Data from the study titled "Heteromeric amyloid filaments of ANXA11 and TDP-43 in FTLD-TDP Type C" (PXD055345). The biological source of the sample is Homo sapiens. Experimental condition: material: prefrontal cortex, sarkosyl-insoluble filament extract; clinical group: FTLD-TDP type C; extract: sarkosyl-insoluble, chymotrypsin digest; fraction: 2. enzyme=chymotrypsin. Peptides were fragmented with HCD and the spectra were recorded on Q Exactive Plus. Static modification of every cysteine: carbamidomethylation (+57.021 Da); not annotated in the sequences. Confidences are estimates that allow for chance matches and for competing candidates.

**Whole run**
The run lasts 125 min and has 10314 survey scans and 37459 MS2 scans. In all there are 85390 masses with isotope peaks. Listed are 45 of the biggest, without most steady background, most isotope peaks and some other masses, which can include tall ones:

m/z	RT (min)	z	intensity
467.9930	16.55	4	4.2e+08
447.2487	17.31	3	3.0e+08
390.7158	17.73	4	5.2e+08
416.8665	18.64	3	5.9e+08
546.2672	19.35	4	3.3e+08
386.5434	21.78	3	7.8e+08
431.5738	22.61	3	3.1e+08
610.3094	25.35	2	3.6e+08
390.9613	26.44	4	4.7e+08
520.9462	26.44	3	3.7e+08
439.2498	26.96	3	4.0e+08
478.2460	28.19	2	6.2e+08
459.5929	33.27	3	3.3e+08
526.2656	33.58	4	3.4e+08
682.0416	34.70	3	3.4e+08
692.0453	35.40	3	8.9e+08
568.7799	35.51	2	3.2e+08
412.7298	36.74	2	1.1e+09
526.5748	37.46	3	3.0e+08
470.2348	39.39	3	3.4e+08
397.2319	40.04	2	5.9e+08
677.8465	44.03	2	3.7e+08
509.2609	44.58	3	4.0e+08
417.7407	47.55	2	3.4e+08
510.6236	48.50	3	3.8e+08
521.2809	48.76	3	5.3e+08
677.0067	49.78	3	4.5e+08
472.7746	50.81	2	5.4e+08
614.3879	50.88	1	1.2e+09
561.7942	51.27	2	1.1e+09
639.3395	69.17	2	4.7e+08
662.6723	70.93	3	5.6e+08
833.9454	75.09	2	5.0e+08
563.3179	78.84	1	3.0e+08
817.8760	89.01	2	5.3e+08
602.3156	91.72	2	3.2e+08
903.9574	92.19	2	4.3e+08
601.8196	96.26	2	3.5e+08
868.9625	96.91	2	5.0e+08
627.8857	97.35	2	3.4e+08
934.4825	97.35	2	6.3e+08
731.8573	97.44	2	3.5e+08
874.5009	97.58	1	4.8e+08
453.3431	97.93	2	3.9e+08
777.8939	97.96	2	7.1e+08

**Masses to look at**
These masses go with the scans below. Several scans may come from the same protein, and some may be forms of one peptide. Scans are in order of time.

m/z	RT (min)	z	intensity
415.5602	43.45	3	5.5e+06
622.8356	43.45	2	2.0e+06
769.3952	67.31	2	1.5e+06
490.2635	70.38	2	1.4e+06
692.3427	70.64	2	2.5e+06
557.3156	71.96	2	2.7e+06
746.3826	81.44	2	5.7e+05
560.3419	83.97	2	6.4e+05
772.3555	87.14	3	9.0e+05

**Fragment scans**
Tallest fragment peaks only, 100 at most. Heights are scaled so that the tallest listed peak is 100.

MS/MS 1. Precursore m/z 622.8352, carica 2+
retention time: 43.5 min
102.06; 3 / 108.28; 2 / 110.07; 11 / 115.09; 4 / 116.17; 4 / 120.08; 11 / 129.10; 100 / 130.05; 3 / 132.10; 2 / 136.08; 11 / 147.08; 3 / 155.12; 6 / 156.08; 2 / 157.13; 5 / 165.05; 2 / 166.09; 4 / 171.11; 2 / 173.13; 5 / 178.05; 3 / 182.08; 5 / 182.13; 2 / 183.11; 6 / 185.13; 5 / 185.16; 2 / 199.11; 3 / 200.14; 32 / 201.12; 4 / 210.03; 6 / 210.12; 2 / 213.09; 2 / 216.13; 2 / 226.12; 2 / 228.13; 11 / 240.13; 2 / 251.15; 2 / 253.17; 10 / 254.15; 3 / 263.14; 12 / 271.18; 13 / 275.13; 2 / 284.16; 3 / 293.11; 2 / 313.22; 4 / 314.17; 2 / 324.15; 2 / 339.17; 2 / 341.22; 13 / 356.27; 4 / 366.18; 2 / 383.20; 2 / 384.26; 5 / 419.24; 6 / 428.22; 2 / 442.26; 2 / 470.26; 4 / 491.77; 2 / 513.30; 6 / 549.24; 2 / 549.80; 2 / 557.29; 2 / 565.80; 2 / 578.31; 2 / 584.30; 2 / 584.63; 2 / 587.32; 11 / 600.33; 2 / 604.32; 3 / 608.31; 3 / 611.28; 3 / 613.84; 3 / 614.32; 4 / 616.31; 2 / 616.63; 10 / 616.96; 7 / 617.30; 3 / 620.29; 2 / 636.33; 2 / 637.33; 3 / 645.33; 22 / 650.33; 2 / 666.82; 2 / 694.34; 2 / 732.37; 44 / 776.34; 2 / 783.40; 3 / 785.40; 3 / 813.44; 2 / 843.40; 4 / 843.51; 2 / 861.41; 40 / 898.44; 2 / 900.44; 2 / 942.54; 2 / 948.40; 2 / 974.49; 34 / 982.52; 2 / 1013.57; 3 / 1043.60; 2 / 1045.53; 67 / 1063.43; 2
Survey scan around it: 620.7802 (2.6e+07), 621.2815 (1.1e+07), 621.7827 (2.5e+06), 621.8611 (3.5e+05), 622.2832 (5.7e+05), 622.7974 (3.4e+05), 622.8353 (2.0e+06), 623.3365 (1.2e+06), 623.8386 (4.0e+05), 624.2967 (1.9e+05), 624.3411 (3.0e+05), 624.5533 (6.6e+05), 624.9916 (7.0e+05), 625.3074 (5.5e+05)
Annotated peaks: {"102.06": "Imm-E", "120.08": "Imm-F", "157.13": "internal-AL-CO", "166.09": "y1+", "182.13": "b2-H2O+", "183.11": "b2-NH3+", "185.13": "internal-AL", "200.14": "b2+", "253.17": "b3-H2O+", "254.15": "b3-NH3+", "263.14": "y2+", "271.18": "b3+", "313.22": "internal-KAL", "314.17": "internal-ALE", "356.27": "a4+", "383.20": "internal-PER", "384.26": "b4+", "419.24": "y3+", "442.26": "internal-KALE", "491.77": "b9++", "513.30": "b5+", "578.31": "y10-H2O++", "587.32": "y10++", "600.33": "b6+", "614.32": "prec-NH3++", "645.33": "y5+", "732.37": "y6+", "843.40": "y7-H2O+", "861.41": "y7+", "974.49": "y8+", "982.52": "b9+", "1045.53": "y9+"}
Top hit: AKALESPERPF
Posterior probability: 99%

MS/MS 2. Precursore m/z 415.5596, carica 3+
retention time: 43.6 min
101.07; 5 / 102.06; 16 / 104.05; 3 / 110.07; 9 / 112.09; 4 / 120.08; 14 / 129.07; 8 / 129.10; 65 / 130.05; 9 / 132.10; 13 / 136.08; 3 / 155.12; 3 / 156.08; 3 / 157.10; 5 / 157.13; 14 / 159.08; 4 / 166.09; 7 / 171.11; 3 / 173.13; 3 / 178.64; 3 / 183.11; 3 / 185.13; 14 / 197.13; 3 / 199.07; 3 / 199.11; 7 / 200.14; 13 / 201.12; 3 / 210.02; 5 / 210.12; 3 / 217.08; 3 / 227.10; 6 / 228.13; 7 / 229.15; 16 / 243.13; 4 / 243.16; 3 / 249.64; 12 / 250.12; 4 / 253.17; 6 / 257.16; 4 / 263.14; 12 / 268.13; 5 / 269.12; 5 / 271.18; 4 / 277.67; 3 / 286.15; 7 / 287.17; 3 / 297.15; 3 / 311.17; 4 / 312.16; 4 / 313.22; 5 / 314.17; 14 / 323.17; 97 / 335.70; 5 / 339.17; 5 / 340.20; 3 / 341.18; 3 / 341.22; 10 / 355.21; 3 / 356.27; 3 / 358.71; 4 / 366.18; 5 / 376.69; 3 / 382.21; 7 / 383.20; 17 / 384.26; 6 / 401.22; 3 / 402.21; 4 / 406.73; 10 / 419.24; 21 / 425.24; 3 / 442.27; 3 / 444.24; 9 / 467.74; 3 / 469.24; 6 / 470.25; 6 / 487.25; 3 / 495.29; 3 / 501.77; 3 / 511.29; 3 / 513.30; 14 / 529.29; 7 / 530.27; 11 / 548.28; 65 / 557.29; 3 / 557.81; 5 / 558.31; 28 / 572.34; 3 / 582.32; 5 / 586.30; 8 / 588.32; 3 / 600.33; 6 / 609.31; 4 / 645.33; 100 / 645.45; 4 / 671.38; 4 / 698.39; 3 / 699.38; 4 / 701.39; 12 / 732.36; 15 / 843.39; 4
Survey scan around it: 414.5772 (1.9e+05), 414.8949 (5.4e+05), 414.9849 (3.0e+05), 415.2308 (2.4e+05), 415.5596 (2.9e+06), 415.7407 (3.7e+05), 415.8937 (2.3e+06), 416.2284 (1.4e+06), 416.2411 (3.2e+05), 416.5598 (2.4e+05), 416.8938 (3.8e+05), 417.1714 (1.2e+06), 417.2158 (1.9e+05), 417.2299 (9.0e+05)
The same neutral mass as scan 1, in a different charge state and at about the same time. Shared peaks include scan 1's b4+, b5+, b6+, y1+, y2+, y3+, y5+ and y6+.
Annotated peaks: {"102.06": "Imm-E", "112.09": "Imm-R-NH3", "120.08": "Imm-F", "157.13": "internal-AL-CO", "166.09": "y1+", "183.11": "b2-NH3+", "185.13": "internal-AL", "199.07": "internal-ES-H2O", "199.11": "internal-PE-CO", "200.14": "b2+", "210.12": "y3++", "217.08": "internal-ES", "227.10": "internal-PE", "243.13": "internal-LE", "253.17": "b3-H2O+", "257.16": "b5++", "263.14": "y2+", "271.18": "b3+", "286.15": "internal-ER", "313.22": "internal-KAL", "314.17": "y5-H2O++", "323.17": "y5++", "356.27": "a4+", "383.20": "internal-PER", "384.26": "b4+", "402.21": "y3-NH3+", "419.24": "y3+", "495.29": "b5-H2O+", "513.30": "b5+", "530.27": "y4-H2O+", "548.28": "y4+", "572.34": "a6+", "582.32": "b6-H2O+", "600.33": "b6+", "645.33": "y5+", "732.36": "y6+", "843.39": "y7-H2O+"}
Top hit: AKALESPERPF
Posterior probability: 99%

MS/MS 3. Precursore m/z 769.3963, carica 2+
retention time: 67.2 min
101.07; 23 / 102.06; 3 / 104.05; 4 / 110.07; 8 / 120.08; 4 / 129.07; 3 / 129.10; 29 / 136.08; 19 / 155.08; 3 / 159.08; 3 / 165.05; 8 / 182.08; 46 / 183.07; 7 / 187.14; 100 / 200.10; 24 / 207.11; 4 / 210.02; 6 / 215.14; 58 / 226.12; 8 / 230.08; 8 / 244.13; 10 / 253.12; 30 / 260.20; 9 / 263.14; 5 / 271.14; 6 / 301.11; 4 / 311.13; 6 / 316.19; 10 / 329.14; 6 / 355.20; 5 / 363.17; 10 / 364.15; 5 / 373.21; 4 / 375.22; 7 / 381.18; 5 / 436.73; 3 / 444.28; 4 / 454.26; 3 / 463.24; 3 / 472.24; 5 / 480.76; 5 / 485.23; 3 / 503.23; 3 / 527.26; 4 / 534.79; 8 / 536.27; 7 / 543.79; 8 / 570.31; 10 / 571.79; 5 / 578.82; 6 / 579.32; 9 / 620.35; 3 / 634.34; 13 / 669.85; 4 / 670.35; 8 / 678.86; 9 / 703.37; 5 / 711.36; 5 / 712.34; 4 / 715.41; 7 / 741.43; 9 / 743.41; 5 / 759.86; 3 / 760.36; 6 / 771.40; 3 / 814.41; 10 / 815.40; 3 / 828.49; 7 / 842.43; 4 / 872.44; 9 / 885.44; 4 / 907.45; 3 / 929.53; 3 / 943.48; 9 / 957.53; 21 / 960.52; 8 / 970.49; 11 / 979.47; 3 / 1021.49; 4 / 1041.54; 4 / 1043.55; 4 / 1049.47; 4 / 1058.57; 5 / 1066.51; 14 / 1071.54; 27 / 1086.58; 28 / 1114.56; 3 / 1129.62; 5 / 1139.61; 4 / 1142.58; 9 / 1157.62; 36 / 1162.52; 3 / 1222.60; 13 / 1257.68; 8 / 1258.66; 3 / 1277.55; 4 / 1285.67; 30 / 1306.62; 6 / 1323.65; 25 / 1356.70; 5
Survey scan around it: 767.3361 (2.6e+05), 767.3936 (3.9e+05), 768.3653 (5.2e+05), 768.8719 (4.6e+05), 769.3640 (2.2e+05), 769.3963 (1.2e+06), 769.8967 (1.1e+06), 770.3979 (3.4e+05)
Annotated peaks: {"101.07": "Imm-Q", "102.06": "Imm-E", "136.08": "Imm-Y", "159.08": "internal-TG", "182.08": "y1+", "187.14": "a2+", "200.10": "internal-AQ", "215.14": "b2+", "226.12": "internal-GVS-H2O", "244.13": "internal-GVS", "253.12": "y2+", "271.14": "internal-AQA", "311.13": "internal-EAQ-H2O", "316.19": "b3+", "329.14": "internal-EAQ", "355.20": "b4-H2O+", "363.17": "y3-H2O+", "364.15": "y3-NH3+", "373.21": "b4+", "381.18": "y3+", "454.26": "b5-H2O+", "534.79": "b10-H2O++", "543.79": "b10++", "570.31": "b11-H2O++", "579.32": "b11++", "634.34": "b12-H2O++", "669.85": "b13-H2O++", "678.86": "b13++", "715.41": "b7+", "828.49": "b8+", "957.53": "b9+", "1066.51": "y9+", "1086.58": "b10+", "1129.62": "a11+", "1139.61": "b11-H2O+", "1157.62": "b11+", "1222.60": "y11+", "1257.68": "a12+", "1285.67": "b12+", "1306.62": "y12-NH3+", "1323.65": "y12+"}
Top hit: TLTGVSRLEEAQAY
Posterior probability: 99%

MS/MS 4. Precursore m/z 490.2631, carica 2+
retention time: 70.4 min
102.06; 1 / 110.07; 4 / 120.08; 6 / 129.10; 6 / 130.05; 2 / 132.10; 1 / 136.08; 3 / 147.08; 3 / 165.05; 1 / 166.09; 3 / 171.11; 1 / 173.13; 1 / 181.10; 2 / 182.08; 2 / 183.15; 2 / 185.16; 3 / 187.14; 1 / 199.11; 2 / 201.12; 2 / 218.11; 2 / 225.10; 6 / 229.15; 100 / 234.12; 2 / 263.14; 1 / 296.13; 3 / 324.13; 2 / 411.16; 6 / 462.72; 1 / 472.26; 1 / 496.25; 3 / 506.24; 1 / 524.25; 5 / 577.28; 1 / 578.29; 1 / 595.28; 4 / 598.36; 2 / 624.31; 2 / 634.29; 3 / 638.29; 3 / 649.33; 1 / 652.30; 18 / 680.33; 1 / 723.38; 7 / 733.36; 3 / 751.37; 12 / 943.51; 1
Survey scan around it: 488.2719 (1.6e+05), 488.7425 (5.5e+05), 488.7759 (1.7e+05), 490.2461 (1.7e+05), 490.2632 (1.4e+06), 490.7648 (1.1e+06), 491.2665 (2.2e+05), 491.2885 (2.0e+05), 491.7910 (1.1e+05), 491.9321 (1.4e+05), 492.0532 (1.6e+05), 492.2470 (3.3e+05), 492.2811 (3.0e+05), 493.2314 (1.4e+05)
Annotated peaks: {"110.07": "Imm-H", "132.10": "y1+", "225.10": "b2+", "229.15": "y2+", "296.13": "b3+", "324.13": "internal-HAD", "411.16": "b4+", "496.25": "a5+", "506.24": "b5-H2O+", "524.25": "b5+", "577.28": "b6-H2O+", "595.28": "b6+", "624.31": "a7+", "634.29": "b7-H2O+", "652.30": "b7+", "723.38": "a8+", "733.36": "b8-H2O+", "751.37": "b8+"}
Top hit: SHADLAGVPL
Posterior probability: 99%

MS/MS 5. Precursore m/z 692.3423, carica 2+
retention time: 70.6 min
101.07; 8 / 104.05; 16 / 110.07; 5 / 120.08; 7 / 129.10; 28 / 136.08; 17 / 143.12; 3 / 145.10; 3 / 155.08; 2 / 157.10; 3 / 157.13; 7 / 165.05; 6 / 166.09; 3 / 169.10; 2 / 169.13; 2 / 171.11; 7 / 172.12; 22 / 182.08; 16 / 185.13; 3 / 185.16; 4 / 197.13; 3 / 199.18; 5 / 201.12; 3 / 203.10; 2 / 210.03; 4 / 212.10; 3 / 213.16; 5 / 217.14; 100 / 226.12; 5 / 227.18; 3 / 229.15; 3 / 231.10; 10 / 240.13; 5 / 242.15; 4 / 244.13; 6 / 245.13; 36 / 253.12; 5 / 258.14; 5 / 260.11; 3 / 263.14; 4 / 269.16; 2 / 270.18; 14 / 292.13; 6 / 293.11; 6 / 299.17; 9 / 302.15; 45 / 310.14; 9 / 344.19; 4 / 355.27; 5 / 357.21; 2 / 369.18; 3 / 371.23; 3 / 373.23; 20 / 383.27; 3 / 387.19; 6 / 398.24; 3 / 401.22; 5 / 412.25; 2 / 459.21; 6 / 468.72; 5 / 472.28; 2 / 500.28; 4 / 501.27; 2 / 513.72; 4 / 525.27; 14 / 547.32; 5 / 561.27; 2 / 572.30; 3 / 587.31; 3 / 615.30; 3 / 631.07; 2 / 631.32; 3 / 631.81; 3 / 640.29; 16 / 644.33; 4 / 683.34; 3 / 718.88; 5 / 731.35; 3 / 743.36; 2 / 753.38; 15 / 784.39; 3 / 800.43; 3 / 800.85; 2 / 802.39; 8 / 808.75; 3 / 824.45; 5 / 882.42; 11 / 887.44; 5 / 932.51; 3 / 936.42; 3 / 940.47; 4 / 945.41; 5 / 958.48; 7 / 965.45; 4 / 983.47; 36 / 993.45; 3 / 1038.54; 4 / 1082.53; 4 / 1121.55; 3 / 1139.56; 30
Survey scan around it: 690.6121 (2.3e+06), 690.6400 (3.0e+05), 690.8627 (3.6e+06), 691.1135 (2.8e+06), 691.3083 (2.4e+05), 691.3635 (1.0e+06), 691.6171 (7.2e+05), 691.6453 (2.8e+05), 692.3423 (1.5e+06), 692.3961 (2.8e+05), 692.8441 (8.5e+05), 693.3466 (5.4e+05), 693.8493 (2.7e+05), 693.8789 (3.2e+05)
Annotated peaks: {"104.05": "Imm-M", "129.10": "internal-GV-CO", "136.08": "Imm-Y", "143.12": "internal-IG-CO", "157.10": "internal-GV", "171.11": "internal-IG", "182.08": "y1+", "201.12": "internal-VT", "203.10": "internal-TE-CO", "217.14": "a2+", "231.10": "internal-TE", "240.13": "internal-GVT-H2O", "244.13": "internal-DK", "245.13": "b2+", "253.12": "y2+", "258.14": "internal-GVT", "270.18": "internal-IGV", "302.15": "b3+", "357.21": "internal-IDK", "371.23": "internal-IGVT", "373.23": "a4+", "387.19": "internal-GVTE", "401.22": "b4+", "525.27": "y5+", "561.27": "y11-H2O++", "640.29": "y6+", "683.34": "prec-H2O++", "753.38": "y7+", "882.42": "y8+", "965.45": "y9-H2O+", "983.47": "y9+", "1082.53": "y10+", "1121.55": "y11-H2O+", "1139.56": "y11+"}
Top hit: MIGVTEIDKGSAY
Posterior probability: 98%

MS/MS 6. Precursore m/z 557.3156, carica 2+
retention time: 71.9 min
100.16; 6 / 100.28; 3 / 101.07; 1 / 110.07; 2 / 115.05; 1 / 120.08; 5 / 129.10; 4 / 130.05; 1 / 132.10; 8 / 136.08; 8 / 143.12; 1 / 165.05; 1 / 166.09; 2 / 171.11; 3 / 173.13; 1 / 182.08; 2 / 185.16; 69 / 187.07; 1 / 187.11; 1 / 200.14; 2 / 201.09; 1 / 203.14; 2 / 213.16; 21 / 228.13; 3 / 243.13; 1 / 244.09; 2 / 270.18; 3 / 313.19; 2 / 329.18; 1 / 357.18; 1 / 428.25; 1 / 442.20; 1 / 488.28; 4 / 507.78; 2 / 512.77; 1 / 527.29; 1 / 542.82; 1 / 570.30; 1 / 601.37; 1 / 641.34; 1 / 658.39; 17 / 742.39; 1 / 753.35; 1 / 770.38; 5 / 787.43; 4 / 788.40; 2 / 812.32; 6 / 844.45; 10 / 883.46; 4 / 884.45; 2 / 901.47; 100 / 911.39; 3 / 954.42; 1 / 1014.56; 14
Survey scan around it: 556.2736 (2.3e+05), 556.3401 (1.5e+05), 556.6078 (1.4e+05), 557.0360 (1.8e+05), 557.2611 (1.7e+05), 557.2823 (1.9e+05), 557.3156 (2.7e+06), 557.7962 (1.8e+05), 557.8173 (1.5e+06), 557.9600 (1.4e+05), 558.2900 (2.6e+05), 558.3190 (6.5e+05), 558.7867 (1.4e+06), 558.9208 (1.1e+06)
Annotated peaks: {"115.05": "internal-GG", "132.10": "y1+", "143.12": "internal-LG-CO", "171.11": "internal-LG", "185.16": "a2+", "187.07": "internal-GE", "201.09": "internal-AE", "213.16": "b2+", "228.13": "internal-LGG", "243.13": "y2-H2O+", "244.09": "internal-GGE", "270.18": "b3+", "357.18": "internal-LGGE", "488.28": "y4+", "507.78": "y10++", "601.37": "y5+", "658.39": "y6+", "787.43": "y7+", "844.45": "y8+", "883.46": "y9-H2O+", "884.45": "y9-NH3+", "901.47": "y9+", "1014.56": "y10+"}
Top hit: VLGGEGLRAEL
Posterior probability: 99%

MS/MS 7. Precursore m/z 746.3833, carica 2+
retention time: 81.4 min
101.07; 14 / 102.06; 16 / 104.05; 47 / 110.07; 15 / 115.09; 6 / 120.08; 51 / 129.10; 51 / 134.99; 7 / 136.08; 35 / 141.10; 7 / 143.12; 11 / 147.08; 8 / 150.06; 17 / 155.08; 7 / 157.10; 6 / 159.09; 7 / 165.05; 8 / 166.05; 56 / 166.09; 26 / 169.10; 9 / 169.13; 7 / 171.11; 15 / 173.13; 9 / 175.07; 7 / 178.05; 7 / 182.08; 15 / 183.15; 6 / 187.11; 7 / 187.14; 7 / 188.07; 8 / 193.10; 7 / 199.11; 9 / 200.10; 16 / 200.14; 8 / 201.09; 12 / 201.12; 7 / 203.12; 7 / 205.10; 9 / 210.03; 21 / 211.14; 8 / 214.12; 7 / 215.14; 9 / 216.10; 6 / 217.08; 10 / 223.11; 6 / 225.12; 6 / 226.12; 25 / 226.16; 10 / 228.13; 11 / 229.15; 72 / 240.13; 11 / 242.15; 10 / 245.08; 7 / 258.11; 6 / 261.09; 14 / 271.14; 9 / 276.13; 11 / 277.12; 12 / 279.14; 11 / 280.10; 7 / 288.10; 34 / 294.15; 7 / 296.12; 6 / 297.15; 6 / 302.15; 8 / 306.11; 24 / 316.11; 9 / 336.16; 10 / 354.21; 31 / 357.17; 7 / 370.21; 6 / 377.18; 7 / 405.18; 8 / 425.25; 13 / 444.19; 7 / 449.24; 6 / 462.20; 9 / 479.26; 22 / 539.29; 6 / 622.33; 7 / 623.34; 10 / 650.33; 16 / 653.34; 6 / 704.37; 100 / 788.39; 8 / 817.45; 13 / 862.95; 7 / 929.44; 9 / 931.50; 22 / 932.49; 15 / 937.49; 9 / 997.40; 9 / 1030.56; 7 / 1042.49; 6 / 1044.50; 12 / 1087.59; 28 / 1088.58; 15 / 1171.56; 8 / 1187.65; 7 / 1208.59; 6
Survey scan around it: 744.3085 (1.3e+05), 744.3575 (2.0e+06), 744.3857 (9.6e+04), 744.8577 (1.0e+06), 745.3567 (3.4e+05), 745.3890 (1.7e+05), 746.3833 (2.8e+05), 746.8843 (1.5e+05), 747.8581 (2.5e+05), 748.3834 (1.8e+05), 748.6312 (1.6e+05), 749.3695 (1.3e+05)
Annotated peaks: {"101.07": "Imm-Q", "104.05": "Imm-M", "120.08": "Imm-F", "147.08": "a2+", "166.09": "y1+", "175.07": "b2+", "205.10": "y2-H2O+", "223.11": "y2+", "271.14": "internal-GVN", "288.10": "b3-H2O+", "306.11": "b3+", "354.21": "internal-PQK", "370.21": "internal-VGVN", "377.18": "a4+", "405.18": "b4+", "425.25": "internal-PQKA", "444.19": "b5-H2O+", "462.20": "b5+", "479.26": "y5+", "539.29": "internal-PQKAGG", "704.37": "y7+", "788.39": "b8+", "817.45": "y8+", "931.50": "y9+", "1030.56": "y10+", "1087.59": "y11+"}
Top hit: SSMVGVNLPQKAGGF
Posterior probability: 99%

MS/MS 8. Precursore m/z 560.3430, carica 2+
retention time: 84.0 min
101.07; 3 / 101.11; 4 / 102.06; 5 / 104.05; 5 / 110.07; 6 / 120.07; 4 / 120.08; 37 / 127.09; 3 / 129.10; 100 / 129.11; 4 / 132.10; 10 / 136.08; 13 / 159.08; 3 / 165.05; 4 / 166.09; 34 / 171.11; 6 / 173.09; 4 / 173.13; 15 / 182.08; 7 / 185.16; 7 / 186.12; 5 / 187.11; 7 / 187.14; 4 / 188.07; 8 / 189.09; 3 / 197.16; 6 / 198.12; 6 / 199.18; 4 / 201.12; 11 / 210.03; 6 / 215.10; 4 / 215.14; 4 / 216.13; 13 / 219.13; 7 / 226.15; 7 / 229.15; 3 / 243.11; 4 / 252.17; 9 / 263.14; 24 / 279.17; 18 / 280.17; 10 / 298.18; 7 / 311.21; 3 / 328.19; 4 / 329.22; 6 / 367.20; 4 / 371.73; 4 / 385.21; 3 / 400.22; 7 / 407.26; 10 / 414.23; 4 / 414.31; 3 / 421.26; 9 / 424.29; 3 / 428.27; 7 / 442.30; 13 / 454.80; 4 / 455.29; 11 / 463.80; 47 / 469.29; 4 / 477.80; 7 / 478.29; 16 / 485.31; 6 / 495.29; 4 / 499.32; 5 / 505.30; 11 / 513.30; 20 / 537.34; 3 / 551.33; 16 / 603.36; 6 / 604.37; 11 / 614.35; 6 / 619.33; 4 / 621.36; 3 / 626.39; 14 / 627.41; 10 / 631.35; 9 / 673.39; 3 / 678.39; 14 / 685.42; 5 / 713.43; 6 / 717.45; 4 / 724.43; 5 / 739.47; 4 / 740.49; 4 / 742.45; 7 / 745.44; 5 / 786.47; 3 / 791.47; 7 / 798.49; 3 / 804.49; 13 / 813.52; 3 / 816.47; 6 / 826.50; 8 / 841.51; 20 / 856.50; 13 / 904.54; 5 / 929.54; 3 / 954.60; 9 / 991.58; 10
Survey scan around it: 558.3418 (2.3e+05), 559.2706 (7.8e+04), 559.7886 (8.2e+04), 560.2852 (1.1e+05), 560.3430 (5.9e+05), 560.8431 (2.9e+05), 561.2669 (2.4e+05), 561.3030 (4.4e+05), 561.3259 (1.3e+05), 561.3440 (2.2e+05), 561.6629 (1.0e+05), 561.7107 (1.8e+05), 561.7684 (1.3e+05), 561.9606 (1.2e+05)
Annotated peaks: {"101.11": "a1+", "120.08": "Imm-F", "166.09": "y1+", "198.12": "b2-H2O+", "216.13": "b2+", "279.17": "y2+", "311.21": "b3-H2O+", "328.19": "internal-DVL", "329.22": "b3+", "371.73": "b7++", "400.22": "internal-GKDV", "414.23": "internal-LGKD", "414.31": "a4+", "421.26": "b8++", "424.29": "b4-H2O+", "442.30": "b4+", "469.29": "b9-NH3++", "477.80": "b9++", "499.32": "b5+", "551.33": "prec-H2O++", "603.36": "y5-H2O+", "621.36": "y5+", "627.41": "b6+", "678.39": "y6+", "724.43": "b7-H2O+", "742.45": "b7+", "791.47": "y7+", "813.52": "a8+", "841.51": "b8+", "904.54": "y8+", "954.60": "b9+", "991.58": "y9+"}
Top hit: KSLLGKDVLF
Posterior probability: 99%

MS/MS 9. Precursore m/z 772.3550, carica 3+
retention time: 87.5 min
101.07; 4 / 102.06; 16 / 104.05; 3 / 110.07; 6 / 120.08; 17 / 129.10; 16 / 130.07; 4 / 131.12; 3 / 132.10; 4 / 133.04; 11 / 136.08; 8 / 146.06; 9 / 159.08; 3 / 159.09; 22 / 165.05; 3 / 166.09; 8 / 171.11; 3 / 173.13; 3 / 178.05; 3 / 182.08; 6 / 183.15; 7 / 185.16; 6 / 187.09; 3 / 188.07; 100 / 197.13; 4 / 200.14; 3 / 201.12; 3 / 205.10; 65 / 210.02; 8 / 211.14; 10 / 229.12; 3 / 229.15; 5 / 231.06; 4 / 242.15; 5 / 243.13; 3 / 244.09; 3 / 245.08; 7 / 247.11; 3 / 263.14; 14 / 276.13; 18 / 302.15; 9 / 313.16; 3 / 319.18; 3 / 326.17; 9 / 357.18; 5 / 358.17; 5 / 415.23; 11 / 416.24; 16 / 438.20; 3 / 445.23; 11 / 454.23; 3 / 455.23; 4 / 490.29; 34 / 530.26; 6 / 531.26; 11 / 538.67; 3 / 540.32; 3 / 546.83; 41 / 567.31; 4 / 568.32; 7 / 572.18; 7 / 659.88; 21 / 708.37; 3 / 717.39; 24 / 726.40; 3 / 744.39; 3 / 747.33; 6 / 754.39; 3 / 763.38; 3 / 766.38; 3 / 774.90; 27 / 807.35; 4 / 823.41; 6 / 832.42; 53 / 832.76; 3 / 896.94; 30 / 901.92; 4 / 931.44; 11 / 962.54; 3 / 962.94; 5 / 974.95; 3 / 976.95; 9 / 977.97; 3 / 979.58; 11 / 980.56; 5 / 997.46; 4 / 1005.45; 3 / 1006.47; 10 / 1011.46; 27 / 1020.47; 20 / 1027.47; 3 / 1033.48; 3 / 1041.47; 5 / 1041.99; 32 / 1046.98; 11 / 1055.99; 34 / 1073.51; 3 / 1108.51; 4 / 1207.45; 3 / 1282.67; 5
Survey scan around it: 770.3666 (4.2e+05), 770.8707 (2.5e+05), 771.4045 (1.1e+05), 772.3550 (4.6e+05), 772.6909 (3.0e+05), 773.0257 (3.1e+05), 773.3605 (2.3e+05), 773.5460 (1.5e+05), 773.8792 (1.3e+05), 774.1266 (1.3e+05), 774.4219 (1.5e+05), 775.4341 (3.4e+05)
Annotated peaks: {"102.06": "Imm-E", "120.08": "b2-NH3++", "133.04": "Imm-C(cam)", "159.08": "internal-SA", "159.09": "Imm-W", "183.15": "internal-IP-CO", "187.09": "y1-H2O+", "201.12": "internal-DI-CO", "205.10": "y1+", "211.14": "internal-IP", "229.12": "internal-DI", "231.06": "internal-DD", "243.13": "internal-LE", "245.08": "internal-ED", "276.13": "y2+", "326.17": "internal-DIP", "490.29": "b8++", "546.83": "b9++", "572.18": "internal-PEDDD", "659.88": "b11++", "717.39": "b12++", "774.90": "b13++", "823.41": "b14-H2O++", "832.42": "b14++", "896.94": "b15++", "962.54": "b8-NH3+", "976.95": "b16++", "979.58": "b8+", "1011.46": "b17-H2O++", "1020.47": "b17++", "1046.98": "b18-H2O++", "1055.99": "b18++", "1108.51": "y18++"}
Top hit: VRRIPLEDIPEDDDECSAW
Posterior probability: 99%

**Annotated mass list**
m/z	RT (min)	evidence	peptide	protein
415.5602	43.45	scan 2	AKALESPERPF	PGK1
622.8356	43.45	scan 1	AKALESPERPF	PGK1
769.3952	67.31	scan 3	TLTGVSRLEEAQAY	PDXP (or a close relative)
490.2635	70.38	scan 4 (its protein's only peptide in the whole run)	SHADLAGVPL	TIMM23B (or a close relative) (rests on one peptide)
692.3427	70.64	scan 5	MIGVTEIDKGSAY	AGPAT4
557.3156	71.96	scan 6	VLGGEGLRAEL	PDXP
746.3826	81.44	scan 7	SSMVGVNLPQKAGGF	PGK1
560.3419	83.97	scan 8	KSLLGKDVLF	PGK1 (or a close relative)
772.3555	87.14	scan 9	VRRIPLEDIPEDDDECSAW	AGPAT4

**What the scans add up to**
- Scans 1, 2, 7 and 8: 3 peptides of Phosphoglycerate kinase 1 (PGK1, P00558). These scans cover residues 86-95, 174-188 and 198-208 of its 417 residues. 1 of the peptides could also come from a close relative.
- Scans 3 and 6: 2 peptides of Chronophin (PDXP, Q96GD0). These scans cover residues 112-122 and 257-270 of its 296 residues. 1 of the peptides could also come from a close relative.
- Scans 5 and 9: 2 peptides of 1-acyl-sn-glycerol-3-phosphate acyltransferase delta (AGPAT4, Q9NRZ5). These scans cover residues 255-273 and 355-367 of its 378 residues.